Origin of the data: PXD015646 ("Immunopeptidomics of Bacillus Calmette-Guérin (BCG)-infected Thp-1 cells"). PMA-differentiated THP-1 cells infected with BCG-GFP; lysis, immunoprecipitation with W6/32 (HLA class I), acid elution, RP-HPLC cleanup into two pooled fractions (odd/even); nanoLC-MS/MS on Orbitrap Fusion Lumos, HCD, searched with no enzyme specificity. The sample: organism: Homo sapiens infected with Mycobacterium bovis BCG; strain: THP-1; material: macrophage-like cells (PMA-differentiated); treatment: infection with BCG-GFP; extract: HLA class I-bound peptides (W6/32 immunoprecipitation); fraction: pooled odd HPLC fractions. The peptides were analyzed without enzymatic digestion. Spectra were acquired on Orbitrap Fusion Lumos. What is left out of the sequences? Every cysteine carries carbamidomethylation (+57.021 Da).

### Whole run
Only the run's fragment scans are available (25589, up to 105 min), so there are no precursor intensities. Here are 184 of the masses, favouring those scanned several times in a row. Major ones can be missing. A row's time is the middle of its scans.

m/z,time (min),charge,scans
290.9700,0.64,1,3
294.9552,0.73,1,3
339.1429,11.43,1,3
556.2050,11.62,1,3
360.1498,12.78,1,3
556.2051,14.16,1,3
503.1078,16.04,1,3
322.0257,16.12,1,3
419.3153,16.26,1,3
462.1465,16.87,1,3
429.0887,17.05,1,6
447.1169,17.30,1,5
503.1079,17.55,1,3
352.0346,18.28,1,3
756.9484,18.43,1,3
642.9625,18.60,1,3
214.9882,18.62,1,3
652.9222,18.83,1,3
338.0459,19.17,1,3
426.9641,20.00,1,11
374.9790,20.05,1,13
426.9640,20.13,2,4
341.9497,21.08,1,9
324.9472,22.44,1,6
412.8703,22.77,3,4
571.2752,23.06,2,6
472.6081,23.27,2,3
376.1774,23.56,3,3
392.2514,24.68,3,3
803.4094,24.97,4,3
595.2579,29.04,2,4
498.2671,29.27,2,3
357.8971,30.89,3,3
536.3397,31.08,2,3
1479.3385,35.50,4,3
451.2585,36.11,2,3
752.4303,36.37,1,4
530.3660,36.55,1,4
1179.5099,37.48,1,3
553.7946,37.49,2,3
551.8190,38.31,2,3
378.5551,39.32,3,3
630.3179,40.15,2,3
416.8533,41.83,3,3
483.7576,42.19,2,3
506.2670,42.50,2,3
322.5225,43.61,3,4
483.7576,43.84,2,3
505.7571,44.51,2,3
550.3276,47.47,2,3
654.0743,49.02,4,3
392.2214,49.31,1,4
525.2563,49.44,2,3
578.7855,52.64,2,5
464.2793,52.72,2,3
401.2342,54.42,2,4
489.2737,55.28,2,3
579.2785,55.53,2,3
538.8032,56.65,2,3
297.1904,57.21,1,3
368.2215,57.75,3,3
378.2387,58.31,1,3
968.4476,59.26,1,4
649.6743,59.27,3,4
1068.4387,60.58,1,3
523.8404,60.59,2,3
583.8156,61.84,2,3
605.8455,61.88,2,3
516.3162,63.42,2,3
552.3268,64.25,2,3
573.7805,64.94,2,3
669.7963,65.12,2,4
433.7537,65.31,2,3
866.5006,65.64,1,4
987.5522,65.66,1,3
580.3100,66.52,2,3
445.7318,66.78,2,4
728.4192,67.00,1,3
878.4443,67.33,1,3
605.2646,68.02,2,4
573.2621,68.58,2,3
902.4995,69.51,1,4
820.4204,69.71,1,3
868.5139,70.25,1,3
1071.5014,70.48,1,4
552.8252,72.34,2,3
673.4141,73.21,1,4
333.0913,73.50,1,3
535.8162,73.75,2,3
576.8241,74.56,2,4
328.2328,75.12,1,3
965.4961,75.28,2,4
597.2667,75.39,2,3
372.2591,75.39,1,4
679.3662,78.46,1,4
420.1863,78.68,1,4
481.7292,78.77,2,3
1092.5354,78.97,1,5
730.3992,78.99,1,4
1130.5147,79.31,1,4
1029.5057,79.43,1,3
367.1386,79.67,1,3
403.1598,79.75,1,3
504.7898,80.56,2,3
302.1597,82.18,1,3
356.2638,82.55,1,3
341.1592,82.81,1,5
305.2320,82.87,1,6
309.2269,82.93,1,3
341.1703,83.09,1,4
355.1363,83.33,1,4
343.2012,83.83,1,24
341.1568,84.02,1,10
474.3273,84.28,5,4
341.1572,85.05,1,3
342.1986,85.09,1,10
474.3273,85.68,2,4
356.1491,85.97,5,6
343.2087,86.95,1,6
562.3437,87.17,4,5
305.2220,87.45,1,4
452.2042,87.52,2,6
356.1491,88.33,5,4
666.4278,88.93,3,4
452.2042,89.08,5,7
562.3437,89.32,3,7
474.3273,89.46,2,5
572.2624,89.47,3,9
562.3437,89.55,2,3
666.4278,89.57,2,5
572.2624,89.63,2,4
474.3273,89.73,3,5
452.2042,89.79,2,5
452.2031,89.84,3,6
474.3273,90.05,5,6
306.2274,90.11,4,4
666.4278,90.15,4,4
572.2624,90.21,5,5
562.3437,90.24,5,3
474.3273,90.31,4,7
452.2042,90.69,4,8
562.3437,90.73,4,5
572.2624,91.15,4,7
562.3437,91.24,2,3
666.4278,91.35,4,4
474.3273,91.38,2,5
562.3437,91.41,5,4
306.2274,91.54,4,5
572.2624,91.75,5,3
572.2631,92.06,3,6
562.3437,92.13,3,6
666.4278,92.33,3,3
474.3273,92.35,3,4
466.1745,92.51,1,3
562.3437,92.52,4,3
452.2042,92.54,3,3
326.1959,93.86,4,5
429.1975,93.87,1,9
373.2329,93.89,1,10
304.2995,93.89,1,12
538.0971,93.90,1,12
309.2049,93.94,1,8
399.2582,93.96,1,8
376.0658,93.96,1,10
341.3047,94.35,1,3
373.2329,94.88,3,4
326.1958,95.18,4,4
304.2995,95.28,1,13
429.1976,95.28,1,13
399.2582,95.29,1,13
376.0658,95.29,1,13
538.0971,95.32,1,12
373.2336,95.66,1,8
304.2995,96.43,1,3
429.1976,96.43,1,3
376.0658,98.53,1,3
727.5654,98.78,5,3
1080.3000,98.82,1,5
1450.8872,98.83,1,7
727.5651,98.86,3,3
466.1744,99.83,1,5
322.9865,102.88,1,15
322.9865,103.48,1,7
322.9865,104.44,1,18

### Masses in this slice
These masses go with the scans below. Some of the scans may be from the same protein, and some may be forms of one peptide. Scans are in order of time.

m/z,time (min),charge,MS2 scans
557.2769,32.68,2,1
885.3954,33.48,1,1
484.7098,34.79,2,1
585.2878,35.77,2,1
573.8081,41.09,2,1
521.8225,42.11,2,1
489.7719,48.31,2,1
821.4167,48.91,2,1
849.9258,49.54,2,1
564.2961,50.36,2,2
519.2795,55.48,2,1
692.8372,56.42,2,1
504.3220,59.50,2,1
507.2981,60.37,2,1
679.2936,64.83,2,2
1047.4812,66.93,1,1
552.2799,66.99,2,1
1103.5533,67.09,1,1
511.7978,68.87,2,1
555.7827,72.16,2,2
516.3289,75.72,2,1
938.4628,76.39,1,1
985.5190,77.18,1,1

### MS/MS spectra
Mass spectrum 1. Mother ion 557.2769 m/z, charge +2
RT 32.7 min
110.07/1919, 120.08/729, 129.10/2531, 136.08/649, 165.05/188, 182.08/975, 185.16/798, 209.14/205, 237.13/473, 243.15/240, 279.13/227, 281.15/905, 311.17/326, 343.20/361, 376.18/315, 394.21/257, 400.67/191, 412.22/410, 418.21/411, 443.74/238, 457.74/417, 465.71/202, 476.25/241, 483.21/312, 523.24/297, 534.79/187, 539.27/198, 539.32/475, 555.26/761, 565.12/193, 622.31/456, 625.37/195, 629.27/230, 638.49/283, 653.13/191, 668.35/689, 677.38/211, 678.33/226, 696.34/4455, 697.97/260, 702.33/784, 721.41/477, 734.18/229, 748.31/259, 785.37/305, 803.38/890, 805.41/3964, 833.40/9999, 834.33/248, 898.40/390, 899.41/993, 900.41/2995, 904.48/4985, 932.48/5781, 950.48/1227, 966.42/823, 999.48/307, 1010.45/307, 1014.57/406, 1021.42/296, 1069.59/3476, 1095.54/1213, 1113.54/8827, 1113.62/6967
What each peak is:
y1+ 182.08
y2+ 281.15
y3+ 418.21
y4+ 555.26
y5+ 702.33
y6+ 803.38
b3+ 311.17
b4+ 412.22
b6+ 696.34
b7+ 833.40
b8+ 932.48
y6-H2O+ 785.37
b4-H2O+ 394.21
b6-H2O+ 678.33
b8-H2O++ 457.74
a6+ 668.35
a7+ 805.41
a8+ 904.48
p+ 1113.54
int TFHH 523.24
Imm-H 110.07
Imm-F 120.08
Imm-Y 136.08
Putative peptide: [-17.0265]-QAKTFHHVY 0.99

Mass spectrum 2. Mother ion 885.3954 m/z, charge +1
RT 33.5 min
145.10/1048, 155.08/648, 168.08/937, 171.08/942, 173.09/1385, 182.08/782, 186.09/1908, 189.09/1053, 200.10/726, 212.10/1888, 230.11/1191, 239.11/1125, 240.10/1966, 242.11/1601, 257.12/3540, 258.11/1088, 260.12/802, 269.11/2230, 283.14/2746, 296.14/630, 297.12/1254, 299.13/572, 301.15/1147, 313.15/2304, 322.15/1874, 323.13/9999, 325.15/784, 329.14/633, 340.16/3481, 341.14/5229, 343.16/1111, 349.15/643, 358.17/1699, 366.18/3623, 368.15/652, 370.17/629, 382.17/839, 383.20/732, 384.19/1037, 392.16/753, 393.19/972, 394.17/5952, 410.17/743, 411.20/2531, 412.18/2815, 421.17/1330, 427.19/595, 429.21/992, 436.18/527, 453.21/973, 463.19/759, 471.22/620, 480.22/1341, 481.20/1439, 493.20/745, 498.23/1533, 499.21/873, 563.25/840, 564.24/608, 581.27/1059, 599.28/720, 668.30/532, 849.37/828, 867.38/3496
What each peak is:
y1+ 182.08
y2+ 269.11
b2+ 186.09
b3+ 257.12
b4+ 358.17
b5+ 429.21
b4-H2O+ 340.16
b4-NH3+ 341.14
b5-H2O+ 411.20
b5-NH3+ 412.18
b6-H2O+ 498.23
b6-NH3+ 499.21
b7-H2O+ 599.28
p-H2O+ 867.38
int GAT-H2O 212.10
int GAT 230.11
int TAS-H2O 242.11
int TAS 260.12
int GATA 301.15
Putative peptide: QGATASTSY 0.99

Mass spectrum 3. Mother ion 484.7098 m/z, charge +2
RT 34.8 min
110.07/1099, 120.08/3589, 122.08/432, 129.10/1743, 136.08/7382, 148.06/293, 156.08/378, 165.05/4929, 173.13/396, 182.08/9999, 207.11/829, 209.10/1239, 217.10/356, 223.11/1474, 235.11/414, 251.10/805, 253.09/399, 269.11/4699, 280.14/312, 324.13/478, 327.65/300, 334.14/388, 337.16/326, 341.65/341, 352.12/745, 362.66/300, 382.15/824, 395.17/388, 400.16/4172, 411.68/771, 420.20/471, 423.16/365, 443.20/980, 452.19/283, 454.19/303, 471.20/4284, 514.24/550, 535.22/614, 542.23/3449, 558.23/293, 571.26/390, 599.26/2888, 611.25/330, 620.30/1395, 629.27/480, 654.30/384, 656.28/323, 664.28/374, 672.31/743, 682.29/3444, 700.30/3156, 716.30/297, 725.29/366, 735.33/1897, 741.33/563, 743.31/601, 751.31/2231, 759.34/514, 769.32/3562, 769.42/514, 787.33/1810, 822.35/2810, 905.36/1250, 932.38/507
What each peak is:
y1+ 182.08
y2+ 269.11
b3+ 400.16
b4+ 471.20
b5+ 542.23
b6+ 599.26
b7+ 700.30
b8+ 787.33
y2-H2O+ 251.10
b3-H2O+ 382.15
b7-H2O+ 682.29
b7-H2O++ 341.65
b8-H2O+ 769.32
a2+ 235.11
a4+ 443.20
a5+ 514.24
a6+ 571.26
a7+ 672.31
a8+ 759.34
int HA 209.10
int DH 253.09
int HAA 280.14
int DHA 324.13
int HAAG 337.16
int DHAA 395.17
Imm-H 110.07
Imm-F 120.08
Imm-Y 136.08
Putative peptide: FDHAAGTSY 0.99

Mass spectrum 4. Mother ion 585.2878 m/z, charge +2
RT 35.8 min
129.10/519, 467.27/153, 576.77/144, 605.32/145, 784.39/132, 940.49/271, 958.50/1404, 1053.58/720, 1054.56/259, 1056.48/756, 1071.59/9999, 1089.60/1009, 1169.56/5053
What each peak is: -
Putative peptide: unidentified

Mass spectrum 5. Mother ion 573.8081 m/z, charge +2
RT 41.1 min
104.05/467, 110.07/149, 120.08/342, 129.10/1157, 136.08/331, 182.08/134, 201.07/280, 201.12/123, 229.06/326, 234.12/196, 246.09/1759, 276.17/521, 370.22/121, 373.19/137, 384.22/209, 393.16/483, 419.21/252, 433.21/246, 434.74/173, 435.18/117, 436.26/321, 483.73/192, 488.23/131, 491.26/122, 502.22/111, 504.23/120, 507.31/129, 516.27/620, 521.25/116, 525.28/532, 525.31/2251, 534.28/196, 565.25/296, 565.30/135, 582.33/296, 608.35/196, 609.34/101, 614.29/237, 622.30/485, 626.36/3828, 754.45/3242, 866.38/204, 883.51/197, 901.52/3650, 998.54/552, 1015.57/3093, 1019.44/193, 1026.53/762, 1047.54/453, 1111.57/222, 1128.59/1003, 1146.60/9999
What each peak is:
y5+ 525.31
y6+ 626.36
y7+ 754.45
y8+ 901.52
y9+ 1015.57
b2+ 246.09
b3+ 393.16
b4+ 521.25
b5+ 622.30
y6-H2O+ 608.35
y6-NH3+ 609.34
y8-H2O+ 883.51
y9-NH3+ 998.54
b2-NH3+ 229.06
b4-NH3+ 504.23
p+ 1146.60
int FK 276.17
int NFKT 491.26
Imm-M 104.05
Imm-F 120.08
Putative peptide: MNFKTPRGPV 0.99

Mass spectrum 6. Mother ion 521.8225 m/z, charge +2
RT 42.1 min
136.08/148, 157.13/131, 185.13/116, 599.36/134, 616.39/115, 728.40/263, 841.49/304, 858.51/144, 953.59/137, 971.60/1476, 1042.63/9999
What each peak is:
y5+ 616.39
y7+ 858.51
y8+ 971.60
b2+ 185.13
b8+ 953.59
y5-NH3+ 599.36
y6-NH3+ 728.40
y7-NH3+ 841.49
a2+ 157.13
p+ 1042.63
Putative peptide: ALLETIRRA 0.90 / ALELNKRKA 0.10
More than one peptide fits the precursor and some of the fragments.

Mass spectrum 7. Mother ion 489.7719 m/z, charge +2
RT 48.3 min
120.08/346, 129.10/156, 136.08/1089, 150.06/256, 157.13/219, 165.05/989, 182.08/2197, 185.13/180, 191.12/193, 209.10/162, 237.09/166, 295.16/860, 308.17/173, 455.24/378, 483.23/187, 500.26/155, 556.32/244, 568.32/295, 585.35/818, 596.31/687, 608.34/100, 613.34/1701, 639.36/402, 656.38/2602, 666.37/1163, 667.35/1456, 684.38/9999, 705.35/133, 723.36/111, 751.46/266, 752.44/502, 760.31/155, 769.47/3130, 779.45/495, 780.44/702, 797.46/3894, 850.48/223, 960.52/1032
What each peak is:
y1+ 182.08
y2+ 295.16
y8+ 850.48
b5+ 500.26
b6+ 613.34
b7+ 684.38
b8+ 797.46
b5-NH3+ 483.23
b6-NH3+ 596.31
b7-H2O+ 666.37
b7-NH3+ 667.35
b8-H2O+ 779.45
b8-NH3+ 780.44
a6+ 585.35
a7+ 656.38
a8+ 769.47
int LA-CO 157.13
int LA 185.13
Imm-Y 136.08
Putative peptide: QGRTGLALY 0.99

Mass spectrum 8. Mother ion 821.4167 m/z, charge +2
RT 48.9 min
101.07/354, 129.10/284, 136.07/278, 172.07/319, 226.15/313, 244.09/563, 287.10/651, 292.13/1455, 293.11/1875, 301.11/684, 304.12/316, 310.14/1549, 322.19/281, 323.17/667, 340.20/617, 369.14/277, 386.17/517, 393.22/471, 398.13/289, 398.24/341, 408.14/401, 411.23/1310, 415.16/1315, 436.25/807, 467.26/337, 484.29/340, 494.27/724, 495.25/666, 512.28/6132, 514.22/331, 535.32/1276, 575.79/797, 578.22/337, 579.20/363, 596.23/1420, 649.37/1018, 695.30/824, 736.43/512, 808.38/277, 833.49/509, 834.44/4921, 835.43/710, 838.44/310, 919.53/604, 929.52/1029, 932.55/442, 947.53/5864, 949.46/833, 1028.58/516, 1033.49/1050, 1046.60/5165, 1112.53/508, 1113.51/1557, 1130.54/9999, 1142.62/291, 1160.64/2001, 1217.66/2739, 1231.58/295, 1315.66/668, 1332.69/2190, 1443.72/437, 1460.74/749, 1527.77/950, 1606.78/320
What each peak is:
y2+ 310.14
y5+ 596.23
y6+ 695.30
y7+ 808.38
y9+ 1033.49
y10+ 1130.54
y11+ 1231.58
y14+ 1527.77
b3+ 340.20
b4+ 411.23
b5+ 512.28
b8+ 834.44
b9+ 947.53
b10+ 1046.60
b11+ 1160.64
b12+ 1217.66
b13+ 1332.69
b14+ 1460.74
y2-H2O+ 292.13
y2-NH3+ 293.11
y3-NH3+ 408.14
y5-H2O+ 578.22
y5-NH3+ 579.20
y10-H2O+ 1112.53
y10-NH3+ 1113.51
b3-H2O+ 322.19
b3-NH3+ 323.17
b4-H2O+ 393.22
b5-H2O+ 494.27
b5-NH3+ 495.25
b9-H2O+ 929.52
b10-H2O+ 1028.58
b11-H2O+ 1142.62
b13-NH3+ 1315.66
b14-NH3+ 1443.72
a5+ 484.29
a9+ 919.53
int NG 172.07
int PK 226.15
int DQ 244.09
int NGD 287.10
int GDQ 301.11
int VNGD 386.17
int PKAT 398.24
int NGDQ 415.16
int PPQI 436.25
int PPQIV 535.32
int PPQIVN 649.37
Imm-Q 101.07
Imm-Y 136.07
Putative peptide: NPKATPPQIVNGDQY 0.99

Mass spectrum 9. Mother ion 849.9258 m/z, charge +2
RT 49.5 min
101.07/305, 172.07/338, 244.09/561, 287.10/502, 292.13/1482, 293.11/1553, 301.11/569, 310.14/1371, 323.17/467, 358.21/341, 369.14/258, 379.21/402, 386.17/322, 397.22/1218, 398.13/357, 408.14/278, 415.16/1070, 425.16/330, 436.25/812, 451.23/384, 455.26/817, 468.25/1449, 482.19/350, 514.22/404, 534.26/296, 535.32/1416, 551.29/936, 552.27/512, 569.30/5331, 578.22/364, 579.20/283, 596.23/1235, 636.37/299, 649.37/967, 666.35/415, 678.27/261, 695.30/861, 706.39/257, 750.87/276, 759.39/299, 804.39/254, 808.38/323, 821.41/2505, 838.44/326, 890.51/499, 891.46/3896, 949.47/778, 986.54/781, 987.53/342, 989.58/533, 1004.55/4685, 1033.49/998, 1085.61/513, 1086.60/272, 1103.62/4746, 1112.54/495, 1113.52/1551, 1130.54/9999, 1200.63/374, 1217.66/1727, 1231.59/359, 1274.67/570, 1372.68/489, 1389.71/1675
Relative to scan 8, this peptide measures about 57.02 Da heavier. Shared peaks include that scan's y2+, y5+, y6+, y7+, y9+, y10+ and y11+. Moved by the same mass: scan 8's b3+ to 397.22 (b4+ here), b4+ to 468.25 (b5+ here), b5+ to 569.30 (b6+ here), b8+ to 891.46 (b9+ here), b9+ to 1004.55 (b10+ here).
What each peak is:
y2+ 310.14
y3+ 425.16
y4+ 482.19
y5+ 596.23
y6+ 695.30
y7+ 808.38
y9+ 1033.49
y10+ 1130.54
y11+ 1231.59
y15++ 821.41
b2+ 172.07
b4+ 397.22
b5+ 468.25
b6+ 569.30
b7+ 666.35
b9+ 891.46
b10+ 1004.55
b11+ 1103.62
b12+ 1217.66
b13+ 1274.67
b14+ 1389.71
b15++ 759.39
y2-H2O+ 292.13
y2-NH3+ 293.11
y3-NH3+ 408.14
y5-H2O+ 578.22
y5-NH3+ 579.20
y6-NH3+ 678.27
y10-H2O+ 1112.54
y10-NH3+ 1113.52
b4-H2O+ 379.21
b5-NH3+ 451.23
b6-H2O+ 551.29
b6-NH3+ 552.27
b10-H2O+ 986.54
b10-NH3+ 987.53
b11-H2O+ 1085.61
b11-NH3+ 1086.60
b12-NH3+ 1200.63
b14-NH3+ 1372.68
b15-NH3++ 750.87
int DQ 244.09
int NGD 287.10
int GDQ 301.11
int PPQ 323.17
int VNGD 386.17
int NGDQ 415.16
int PPQI 436.25
int QIVN 455.26
int PPQIV 535.32
int PPQIVN 649.37
Imm-Q 101.07
Putative peptide: GNPKATPPQIVNGDQY 0.99

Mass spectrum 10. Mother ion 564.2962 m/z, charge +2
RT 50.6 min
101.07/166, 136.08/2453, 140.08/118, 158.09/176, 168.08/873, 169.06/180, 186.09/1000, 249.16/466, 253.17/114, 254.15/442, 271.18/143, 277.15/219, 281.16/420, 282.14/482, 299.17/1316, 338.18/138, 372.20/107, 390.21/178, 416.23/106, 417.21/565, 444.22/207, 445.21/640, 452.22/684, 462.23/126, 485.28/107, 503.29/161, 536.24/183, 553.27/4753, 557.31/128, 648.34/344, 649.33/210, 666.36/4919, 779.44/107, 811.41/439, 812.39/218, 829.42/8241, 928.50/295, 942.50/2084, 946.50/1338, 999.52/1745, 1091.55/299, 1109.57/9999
What each peak is:
y2+ 338.18
y3+ 452.22
y4+ 553.27
y5+ 666.36
y6+ 829.42
y7+ 942.50
y8+ 999.52
b2+ 186.09
b3+ 299.17
b4+ 462.23
b8+ 946.50
y4-NH3+ 536.24
y5-H2O+ 648.34
y5-NH3+ 649.33
y6-H2O+ 811.41
y6-NH3+ 812.39
b2-H2O+ 168.08
b2-NH3+ 169.06
b3-H2O+ 281.16
b3-NH3+ 282.14
b4-H2O+ 444.22
b4-NH3+ 445.21
b5-H2O+ 557.31
b8-H2O+ 928.50
a1+ 101.07
a2+ 158.09
a3+ 271.18
int IY-CO 249.16
int IY 277.15
int TNR 372.20
int LTNR 485.28
Imm-Y 136.08
Putative peptide: QGIYLTNRY 0.99

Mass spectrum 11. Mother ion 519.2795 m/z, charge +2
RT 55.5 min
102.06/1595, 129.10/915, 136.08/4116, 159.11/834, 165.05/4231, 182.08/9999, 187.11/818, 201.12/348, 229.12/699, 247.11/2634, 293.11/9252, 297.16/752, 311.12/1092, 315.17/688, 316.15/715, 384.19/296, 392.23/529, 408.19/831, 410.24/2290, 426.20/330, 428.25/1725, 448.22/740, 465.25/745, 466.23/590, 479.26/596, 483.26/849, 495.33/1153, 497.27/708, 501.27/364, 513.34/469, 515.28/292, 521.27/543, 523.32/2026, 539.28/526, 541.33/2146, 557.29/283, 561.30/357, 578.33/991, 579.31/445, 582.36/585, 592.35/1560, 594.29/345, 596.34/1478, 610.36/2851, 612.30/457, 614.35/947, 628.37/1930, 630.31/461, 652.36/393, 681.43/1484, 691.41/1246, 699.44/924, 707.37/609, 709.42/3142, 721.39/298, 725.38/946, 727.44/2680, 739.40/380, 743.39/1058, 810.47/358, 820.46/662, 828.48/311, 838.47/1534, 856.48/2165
What each peak is:
y1+ 182.08
y2+ 311.12
b3+ 315.17
b4+ 428.25
b5+ 541.33
b6+ 628.37
b7+ 727.44
b8+ 856.48
y2-H2O+ 293.11
b3-H2O+ 297.16
b4-H2O+ 410.24
b5-H2O+ 523.32
b6-H2O+ 610.36
b7-H2O+ 709.42
b8-H2O+ 838.47
a1+ 102.06
a5+ 513.34
a7+ 699.44
a8+ 828.48
int SV-CO 159.11
int SV 187.11
int IS 201.12
int VE 229.12
int SVE 316.15
Imm-Y 136.08
Putative peptide: EGKLISVEY 0.99

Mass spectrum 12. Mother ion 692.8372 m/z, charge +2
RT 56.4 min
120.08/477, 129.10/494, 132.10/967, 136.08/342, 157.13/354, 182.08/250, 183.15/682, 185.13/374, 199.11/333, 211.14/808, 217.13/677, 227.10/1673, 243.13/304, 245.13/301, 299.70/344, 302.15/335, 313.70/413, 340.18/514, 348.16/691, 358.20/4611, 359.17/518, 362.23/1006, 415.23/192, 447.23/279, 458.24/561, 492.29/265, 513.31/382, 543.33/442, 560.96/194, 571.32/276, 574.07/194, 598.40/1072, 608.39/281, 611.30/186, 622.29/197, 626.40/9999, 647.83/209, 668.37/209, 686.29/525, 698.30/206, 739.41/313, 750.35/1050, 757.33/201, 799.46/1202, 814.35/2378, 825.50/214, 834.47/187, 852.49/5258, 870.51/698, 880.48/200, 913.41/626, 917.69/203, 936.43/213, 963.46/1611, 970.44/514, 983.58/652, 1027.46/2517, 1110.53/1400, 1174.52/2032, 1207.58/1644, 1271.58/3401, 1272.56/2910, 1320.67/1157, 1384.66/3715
What each peak is:
y1+ 182.08
y6+ 686.29
y7+ 757.33
y8+ 814.35
y9+ 913.41
y10+ 970.44
y11+ 1027.46
y12+ 1174.52
y13+ 1271.58
b2+ 211.14
b4+ 415.23
b6+ 571.32
y6-CH4SO+ 622.29
y8-CH4SO+ 750.35
y11-CH4SO+ 963.46
y12-CH4SO+ 1110.53
y13-CH4SO+ 1207.58
a2+ 183.15
a6+ 543.33
p+ 1384.66
int PFG 302.15
int PFGG 359.17
int PFGGV 458.24
Imm-F 120.08
Imm-Y 136.08
Putative peptide: LPFGGVGASGM[+15.9949]GRY 0.99

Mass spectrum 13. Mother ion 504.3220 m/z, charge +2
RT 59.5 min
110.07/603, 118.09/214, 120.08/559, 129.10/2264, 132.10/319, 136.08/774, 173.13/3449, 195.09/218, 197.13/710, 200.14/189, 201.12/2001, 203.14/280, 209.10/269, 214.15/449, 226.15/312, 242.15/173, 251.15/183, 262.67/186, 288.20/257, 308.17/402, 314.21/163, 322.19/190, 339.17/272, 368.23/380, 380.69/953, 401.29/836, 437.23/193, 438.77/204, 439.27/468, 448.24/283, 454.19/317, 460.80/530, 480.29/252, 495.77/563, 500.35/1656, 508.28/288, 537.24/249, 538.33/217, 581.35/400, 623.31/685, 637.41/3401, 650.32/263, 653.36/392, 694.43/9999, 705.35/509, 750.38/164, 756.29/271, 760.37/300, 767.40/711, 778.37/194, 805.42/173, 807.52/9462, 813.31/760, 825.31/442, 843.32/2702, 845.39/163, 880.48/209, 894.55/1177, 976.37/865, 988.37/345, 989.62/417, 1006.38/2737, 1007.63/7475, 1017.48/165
What each peak is:
y1+ 132.10
y2+ 288.20
y3+ 401.29
y4+ 500.35
y5+ 637.41
y6+ 694.43
y7+ 807.52
y8++ 460.80
b2+ 201.12
b3+ 314.21
b5+ 508.28
b8++ 438.77
a2+ 173.13
a5+ 480.29
p+ 1007.63
int GH 195.09
int LGH 308.17
Imm-H 110.07
Putative peptide: SLLGHVIRL 0.99

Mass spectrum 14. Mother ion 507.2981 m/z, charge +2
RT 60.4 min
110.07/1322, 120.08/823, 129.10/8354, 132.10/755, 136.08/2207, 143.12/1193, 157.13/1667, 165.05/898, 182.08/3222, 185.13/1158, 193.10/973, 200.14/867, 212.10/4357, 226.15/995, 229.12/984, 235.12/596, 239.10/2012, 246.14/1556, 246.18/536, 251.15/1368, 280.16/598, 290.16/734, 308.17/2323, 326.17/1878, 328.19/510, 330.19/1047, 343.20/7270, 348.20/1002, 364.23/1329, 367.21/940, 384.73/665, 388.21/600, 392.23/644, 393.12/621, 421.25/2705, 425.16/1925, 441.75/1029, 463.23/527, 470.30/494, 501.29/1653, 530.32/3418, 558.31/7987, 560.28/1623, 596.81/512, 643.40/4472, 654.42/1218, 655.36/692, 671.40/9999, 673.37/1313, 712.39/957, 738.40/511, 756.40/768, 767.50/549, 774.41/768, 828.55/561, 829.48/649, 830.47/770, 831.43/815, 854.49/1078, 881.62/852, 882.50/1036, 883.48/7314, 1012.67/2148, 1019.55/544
What each peak is:
y1+ 132.10
y2+ 246.14
y3+ 343.20
b3+ 308.17
b4+ 421.25
b5+ 558.31
b6+ 671.40
b7++ 384.73
b8+ 882.50
b8++ 441.75
y2-NH3+ 229.12
y3-NH3+ 326.17
b3-H2O+ 290.16
a2+ 143.12
a5+ 530.32
a6+ 643.40
a8+ 854.49
int HIP 348.20
int LHL 364.23
int HLH 388.21
int LHLH 501.29
Imm-H 110.07
Putative peptide: GLHLHIPNI 0.99

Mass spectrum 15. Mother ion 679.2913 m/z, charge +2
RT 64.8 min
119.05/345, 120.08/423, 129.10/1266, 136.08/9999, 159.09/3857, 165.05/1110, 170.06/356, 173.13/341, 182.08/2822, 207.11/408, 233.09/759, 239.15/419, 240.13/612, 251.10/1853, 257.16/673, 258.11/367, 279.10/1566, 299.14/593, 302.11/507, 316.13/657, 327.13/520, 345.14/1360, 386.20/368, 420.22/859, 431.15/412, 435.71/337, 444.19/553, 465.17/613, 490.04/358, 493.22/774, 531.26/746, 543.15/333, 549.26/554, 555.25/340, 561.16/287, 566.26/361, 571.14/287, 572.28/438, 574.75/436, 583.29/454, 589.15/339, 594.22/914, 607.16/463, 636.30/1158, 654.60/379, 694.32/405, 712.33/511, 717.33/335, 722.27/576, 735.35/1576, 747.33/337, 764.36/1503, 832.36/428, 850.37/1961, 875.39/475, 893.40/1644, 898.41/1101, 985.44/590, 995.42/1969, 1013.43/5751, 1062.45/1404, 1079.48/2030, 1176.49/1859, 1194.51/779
What each peak is:
y1+ 182.08
y2+ 345.14
y4+ 636.30
y5+ 764.36
y6+ 893.40
y7+ 1079.48
y8+ 1194.51
b2+ 279.10
b3+ 465.17
b4+ 594.22
b5+ 722.27
b6+ 850.37
b7+ 1013.43
b8+ 1176.49
y2-H2O+ 327.13
y5-NH3+ 747.33
y6-H2O+ 875.39
y7-NH3+ 1062.45
b6-H2O+ 832.36
b7-H2O+ 995.42
a2+ 251.10
a7+ 985.44
int QK 257.16
int EQ 258.11
int DW 302.11
int WE 316.13
int EQK 386.20
int QKY 420.22
int DWE 431.15
int WEQ 444.19
int EQKY 549.26
int WEQK 572.28
int QKYY 583.29
Imm-Y 136.08
Imm-W 159.09
Putative peptide: YDWEQKYYY 0.99

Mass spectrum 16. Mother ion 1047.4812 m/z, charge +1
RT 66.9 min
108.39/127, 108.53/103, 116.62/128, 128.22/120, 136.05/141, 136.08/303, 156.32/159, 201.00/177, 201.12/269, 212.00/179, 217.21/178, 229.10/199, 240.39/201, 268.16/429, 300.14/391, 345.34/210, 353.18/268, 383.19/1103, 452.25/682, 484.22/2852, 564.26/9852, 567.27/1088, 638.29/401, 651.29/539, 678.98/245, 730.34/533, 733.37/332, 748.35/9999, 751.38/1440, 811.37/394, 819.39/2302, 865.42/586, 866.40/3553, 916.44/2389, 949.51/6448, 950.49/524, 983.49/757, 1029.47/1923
What each peak is:
y5+ 564.26
y6+ 651.29
y7+ 748.35
y8+ 819.39
y9+ 916.44
b2+ 229.10
b3+ 300.14
b5+ 484.22
b7+ 638.29
b8+ 751.38
b9+ 866.40
y7-H2O+ 730.34
b8-H2O+ 733.37
p-H2O+ 1029.47
int PGL 268.16
int PAPS 353.18
int PGLD 383.19
int PSPGL 452.25
int PSPGLD 567.27
Imm-Y 136.08
Putative peptide: MPAPSPGLDY 0.99

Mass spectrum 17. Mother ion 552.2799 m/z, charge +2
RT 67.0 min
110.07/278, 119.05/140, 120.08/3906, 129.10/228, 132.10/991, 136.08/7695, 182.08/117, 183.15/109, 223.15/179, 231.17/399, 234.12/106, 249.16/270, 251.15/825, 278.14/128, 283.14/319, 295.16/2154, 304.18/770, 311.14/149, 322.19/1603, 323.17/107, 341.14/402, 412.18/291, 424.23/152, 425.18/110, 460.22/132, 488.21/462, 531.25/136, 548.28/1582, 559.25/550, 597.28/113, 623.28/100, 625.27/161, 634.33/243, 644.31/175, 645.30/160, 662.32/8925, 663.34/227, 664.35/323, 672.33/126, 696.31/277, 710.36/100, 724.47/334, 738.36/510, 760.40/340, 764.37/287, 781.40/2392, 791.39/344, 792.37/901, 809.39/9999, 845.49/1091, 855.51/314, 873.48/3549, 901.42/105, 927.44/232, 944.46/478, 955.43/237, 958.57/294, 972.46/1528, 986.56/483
What each peak is:
y1+ 132.10
y2+ 295.16
b2+ 251.15
b3+ 322.19
b5+ 548.28
b6+ 662.32
b7+ 809.39
b8+ 972.46
b3-H2O+ 304.18
b6-H2O+ 644.31
b6-NH3+ 645.30
b7-H2O+ 791.39
b7-NH3+ 792.37
b8-NH3+ 955.43
a2+ 223.15
a6+ 634.33
a7+ 781.40
a8+ 944.46
int FY-CO 283.14
int FY 311.14
int PEN 341.14
int APEN 412.18
int NFY 425.18
int PENF 488.21
Imm-H 110.07
Imm-F 120.08
Imm-Y 136.08
Putative peptide: HLAPENFYI 0.99

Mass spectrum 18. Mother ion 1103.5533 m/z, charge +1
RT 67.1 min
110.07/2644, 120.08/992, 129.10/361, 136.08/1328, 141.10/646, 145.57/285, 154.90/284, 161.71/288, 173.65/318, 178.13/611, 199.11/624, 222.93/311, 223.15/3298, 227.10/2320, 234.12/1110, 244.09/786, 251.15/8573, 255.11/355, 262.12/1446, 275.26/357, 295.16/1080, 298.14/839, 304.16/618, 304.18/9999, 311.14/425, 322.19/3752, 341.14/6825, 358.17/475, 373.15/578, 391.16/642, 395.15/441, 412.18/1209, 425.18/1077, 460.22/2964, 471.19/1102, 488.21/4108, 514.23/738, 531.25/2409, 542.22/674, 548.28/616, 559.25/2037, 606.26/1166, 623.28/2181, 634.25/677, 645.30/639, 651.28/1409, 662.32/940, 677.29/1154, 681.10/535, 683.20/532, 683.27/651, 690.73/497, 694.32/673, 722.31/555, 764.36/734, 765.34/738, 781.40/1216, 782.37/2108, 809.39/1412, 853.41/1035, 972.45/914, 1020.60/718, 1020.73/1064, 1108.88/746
The same neutral mass as scan 17, at another charge and at about the same time. Recurring here: that scan's b2+, b3+, b5+, b6+, b7+, b8+ and y2+.
What each peak is:
y2+ 295.16
y6+ 782.37
y7+ 853.41
b2+ 251.15
b3+ 322.19
b5+ 548.28
b6+ 662.32
b7+ 809.39
b8+ 972.45
y6-H2O+ 764.36
y6-NH3+ 765.34
b6-NH3+ 645.30
a2+ 223.15
a7+ 781.40
int APE 298.14
int PEN 341.14
int ENF-H2O 373.15
int ENF 391.16
int APEN 412.18
int NFY 425.18
int PENF 488.21
int PENFY 651.28
Imm-H 110.07
Imm-F 120.08
Imm-Y 136.08
Putative peptide: HLAPENFYI 0.99

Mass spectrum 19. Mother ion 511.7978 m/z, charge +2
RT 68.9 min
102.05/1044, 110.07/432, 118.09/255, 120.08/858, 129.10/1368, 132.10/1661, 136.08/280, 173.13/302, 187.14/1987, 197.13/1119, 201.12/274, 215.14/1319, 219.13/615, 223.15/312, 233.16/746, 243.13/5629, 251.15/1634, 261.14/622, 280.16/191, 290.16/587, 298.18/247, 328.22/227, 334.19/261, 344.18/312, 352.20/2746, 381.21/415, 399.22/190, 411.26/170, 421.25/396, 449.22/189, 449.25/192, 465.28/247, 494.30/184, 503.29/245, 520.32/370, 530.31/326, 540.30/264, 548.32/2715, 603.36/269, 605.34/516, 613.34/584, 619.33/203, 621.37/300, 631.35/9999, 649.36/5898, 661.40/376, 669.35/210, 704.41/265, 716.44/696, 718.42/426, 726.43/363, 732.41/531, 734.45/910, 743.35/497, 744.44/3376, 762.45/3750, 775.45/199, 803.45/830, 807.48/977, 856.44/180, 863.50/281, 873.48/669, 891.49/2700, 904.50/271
What each peak is:
y1+ 132.10
y2+ 261.14
b2+ 251.15
b3+ 352.20
b4+ 449.25
b5+ 548.32
b6+ 649.36
b7+ 762.45
b8+ 891.49
y2-H2O+ 243.13
b3-H2O+ 334.19
b5-H2O+ 530.31
b6-H2O+ 631.35
b7-H2O+ 744.44
b8-H2O+ 873.48
a2+ 223.15
a4+ 421.25
a5+ 520.32
a6+ 621.37
a7+ 734.45
a8+ 863.50
p-NH3++ 503.29
int VT-CO 173.13
int LT-CO 187.14
int PV 197.13
int VT 201.12
int LT 215.14
int TPV-H2O 280.16
int TPV 298.18
int TLE 344.18
int TPVT 399.22
int LTPV 411.26
int PVTLE 540.30
Imm-E 102.05
Imm-H 110.07
Putative peptide: HLTPVTLEL 0.98

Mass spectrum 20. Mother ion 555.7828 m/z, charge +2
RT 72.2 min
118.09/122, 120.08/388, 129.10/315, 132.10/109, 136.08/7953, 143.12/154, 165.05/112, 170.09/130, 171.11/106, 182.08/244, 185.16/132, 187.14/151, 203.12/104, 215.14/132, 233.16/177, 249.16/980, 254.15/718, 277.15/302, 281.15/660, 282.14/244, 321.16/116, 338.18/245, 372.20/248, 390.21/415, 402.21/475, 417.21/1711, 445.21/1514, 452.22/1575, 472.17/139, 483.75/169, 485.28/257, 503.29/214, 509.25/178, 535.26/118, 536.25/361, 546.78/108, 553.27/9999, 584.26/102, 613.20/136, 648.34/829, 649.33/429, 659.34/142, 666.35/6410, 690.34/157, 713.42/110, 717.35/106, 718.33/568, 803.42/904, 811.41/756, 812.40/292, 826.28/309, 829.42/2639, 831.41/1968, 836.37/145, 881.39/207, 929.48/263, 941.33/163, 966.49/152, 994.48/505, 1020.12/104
Against scan 10, the neutral mass is about 17.03 Da lighter. The peaks in common include that scan's y2+, y3+, y4+, y5+ and y6+. Moved by the same mass: scan 10's b3+ to 282.14, b4+ to 445.21, b8+ to 929.48.
What each peak is:
y1+ 182.08
y2+ 338.18
y3+ 452.22
y4+ 553.27
y5+ 666.35
y6+ 829.42
b3+ 282.14
b4+ 445.21
b6+ 659.34
b8+ 929.48
y2-NH3+ 321.16
y4-H2O+ 535.26
y4-NH3+ 536.25
y5-H2O+ 648.34
y5-NH3+ 649.33
y6-H2O+ 811.41
y6-NH3+ 812.40
a3+ 254.15
a4+ 417.21
p-H2O++ 546.78
int GI-CO 143.12
int GI 171.11
int LT-CO 187.14
int LT 215.14
int IY-CO 249.16
int IY 277.15
int TNR 372.20
int LTNR 485.28
Imm-Y 136.08
Putative peptide: [-17.0265]-QGIYLTNRY 0.99

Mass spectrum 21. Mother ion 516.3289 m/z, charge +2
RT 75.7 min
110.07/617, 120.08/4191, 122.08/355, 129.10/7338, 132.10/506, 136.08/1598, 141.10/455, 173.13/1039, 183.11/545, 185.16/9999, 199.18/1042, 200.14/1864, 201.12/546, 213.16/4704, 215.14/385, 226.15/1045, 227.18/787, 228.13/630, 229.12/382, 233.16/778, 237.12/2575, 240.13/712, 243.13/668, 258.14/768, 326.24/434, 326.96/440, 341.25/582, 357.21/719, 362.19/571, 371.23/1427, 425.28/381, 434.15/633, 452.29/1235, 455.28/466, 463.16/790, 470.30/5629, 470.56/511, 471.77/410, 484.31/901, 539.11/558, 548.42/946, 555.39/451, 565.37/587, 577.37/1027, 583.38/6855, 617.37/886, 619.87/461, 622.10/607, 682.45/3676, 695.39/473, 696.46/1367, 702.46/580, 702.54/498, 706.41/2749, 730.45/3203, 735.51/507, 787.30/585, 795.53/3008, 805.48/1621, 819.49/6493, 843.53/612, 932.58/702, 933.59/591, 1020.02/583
What each peak is:
y2+ 237.12
y5+ 577.37
y6+ 706.41
y7+ 819.49
y8+ 932.58
b2+ 213.16
b3+ 326.24
b4+ 455.28
b5+ 583.38
b6+ 682.45
b7+ 795.53
b5-H2O+ 565.37
a2+ 185.16
a5+ 555.39
int LL-CO 199.18
int LE-CO 215.14
int LL 227.18
int EK-H2O 240.13
int LE 243.13
int EK 258.14
int KVI 341.25
int EKV 357.21
int LEK 371.23
int LEKV 470.30
int LLEK 484.31
Imm-F 120.08
Putative peptide: VLLEKVIFA 0.99

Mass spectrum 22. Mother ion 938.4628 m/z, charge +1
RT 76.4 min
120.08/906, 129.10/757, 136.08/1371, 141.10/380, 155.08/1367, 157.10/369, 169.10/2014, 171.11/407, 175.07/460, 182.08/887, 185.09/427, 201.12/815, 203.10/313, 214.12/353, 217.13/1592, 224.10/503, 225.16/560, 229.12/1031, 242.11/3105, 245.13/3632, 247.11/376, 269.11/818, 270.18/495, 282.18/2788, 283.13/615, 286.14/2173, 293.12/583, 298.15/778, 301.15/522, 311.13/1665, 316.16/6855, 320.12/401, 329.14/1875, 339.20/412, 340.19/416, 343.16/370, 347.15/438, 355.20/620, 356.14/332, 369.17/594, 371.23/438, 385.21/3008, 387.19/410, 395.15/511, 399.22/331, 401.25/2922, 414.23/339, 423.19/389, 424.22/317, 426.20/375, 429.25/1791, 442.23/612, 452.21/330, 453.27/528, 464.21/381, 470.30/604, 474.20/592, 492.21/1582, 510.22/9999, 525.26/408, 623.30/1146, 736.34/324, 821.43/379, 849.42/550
What each peak is:
y1+ 182.08
y2+ 269.11
y3+ 356.14
y5+ 510.22
y6+ 623.30
b2+ 245.13
b3+ 316.16
b4+ 429.25
y4-H2O+ 395.15
y5-H2O+ 492.21
a2+ 217.13
a4+ 401.25
int PA-CO 141.10
int PG 155.08
int PA 169.10
int SS 175.07
int PGS-H2O 224.10
int PGS 242.11
int PAL 282.18
int PGSS 329.14
int ALPG 339.20
int LPGS 355.20
Imm-F 120.08
Imm-Y 136.08
Putative peptide: FPALPGSSY 0.99

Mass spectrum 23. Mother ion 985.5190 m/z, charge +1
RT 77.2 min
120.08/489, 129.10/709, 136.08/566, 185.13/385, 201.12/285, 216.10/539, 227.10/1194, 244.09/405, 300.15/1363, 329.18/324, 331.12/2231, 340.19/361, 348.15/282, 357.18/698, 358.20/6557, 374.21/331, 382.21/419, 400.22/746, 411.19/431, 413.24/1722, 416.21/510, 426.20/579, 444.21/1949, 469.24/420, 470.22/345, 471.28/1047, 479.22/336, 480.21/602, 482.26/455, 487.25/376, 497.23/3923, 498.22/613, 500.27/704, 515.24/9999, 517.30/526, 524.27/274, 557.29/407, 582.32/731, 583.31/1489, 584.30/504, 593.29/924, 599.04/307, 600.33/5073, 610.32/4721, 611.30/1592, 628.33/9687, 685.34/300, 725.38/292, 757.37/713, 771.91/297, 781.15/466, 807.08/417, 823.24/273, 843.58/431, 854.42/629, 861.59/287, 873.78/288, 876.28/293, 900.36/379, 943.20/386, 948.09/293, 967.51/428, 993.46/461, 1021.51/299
What each peak is:
y3+ 358.20
y4+ 471.28
b2+ 185.13
b4+ 400.22
b5+ 515.24
b6+ 628.33
b7+ 725.38
b8+ 854.42
y3-H2O+ 340.19
b4-H2O+ 382.21
b5-H2O+ 497.23
b5-NH3+ 498.22
b6-H2O+ 610.32
b6-NH3+ 611.30
a5+ 487.25
a6+ 600.33
p-H2O+ 967.51
int LS 201.12
int SQ 216.10
int PE 227.10
int QD 244.09
int LSQ 329.18
int SQD 331.12
int QDI 357.18
int LSQD 444.21
Putative peptide: ALSQDIPEI 0.99

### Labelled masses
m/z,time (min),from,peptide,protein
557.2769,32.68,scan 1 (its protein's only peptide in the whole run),[-17.0265]-QAKTFHHVY,DDX21 (rests on one peptide)
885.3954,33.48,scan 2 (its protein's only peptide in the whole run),QGATASTSY,UBE2J1 (rests on one peptide)
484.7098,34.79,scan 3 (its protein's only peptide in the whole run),FDHAAGTSY,FN1 (rests on one peptide)
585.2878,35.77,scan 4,unassigned,-
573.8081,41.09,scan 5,MNFKTPRGPV,RPS17
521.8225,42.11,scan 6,ALLETIRRA,GPR35
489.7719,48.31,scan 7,QGRTGLALY,ICMT
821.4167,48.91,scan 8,NPKATPPQIVNGDQY,SH3BGRL3
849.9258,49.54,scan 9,GNPKATPPQIVNGDQY,SH3BGRL3
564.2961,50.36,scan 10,QGIYLTNRY,GPR35
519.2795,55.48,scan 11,EGKLISVEY,SAMD9L
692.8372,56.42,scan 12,LPFGGVGASGM[+15.9949]GRY,ALDH3B1
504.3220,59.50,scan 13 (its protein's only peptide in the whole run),SLLGHVIRL,TSC1 (rests on one peptide)
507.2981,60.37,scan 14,GLHLHIPNI,SLC15A3
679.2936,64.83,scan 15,YDWEQKYYY,EDC4
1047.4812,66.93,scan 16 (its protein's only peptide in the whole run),MPAPSPGLDY,TP53BP2 (rests on one peptide)
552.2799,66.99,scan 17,HLAPENFYI,HEXB
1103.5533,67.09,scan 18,HLAPENFYI,HEXB
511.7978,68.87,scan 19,HLTPVTLEL,ALDH3B1 (or a close relative)
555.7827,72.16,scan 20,[-17.0265]-QGIYLTNRY,GPR35
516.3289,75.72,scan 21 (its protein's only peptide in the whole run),VLLEKVIFA,WLS (rests on one peptide)
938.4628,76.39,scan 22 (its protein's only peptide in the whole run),FPALPGSSY,CNOT2 (rests on one peptide)
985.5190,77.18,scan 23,ALSQDIPEI,EDC4

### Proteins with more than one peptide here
- Scans 6, 10 and 20: 2 peptides of G-protein coupled receptor 35 (GPR35, Q9HC97, Homo sapiens). These scans cover residues 93-101 and 249-257 of its 309 residues.
- Scans 8 and 9: 2 peptides of SH3 domain-binding glutamic acid-rich-like protein 3 (SH3BGRL3, Q9H299, Homo sapiens). These scans cover residues 55-70 of its 93 residues.
- Scans 12 and 19: 2 peptides of Aldehyde dehydrogenase family 3 member B1 (ALDH3B1, P43353, Homo sapiens). These scans cover residues 203-211 and 400-413 of its 468 residues. 1 of the peptides could also come from a close relative.
- Scans 15 and 23: 2 peptides of Enhancer of mRNA-decapping protein 4 (EDC4, Q6P2E9, Homo sapiens). These scans cover residues 126-134 and 739-747 of its 1401 residues.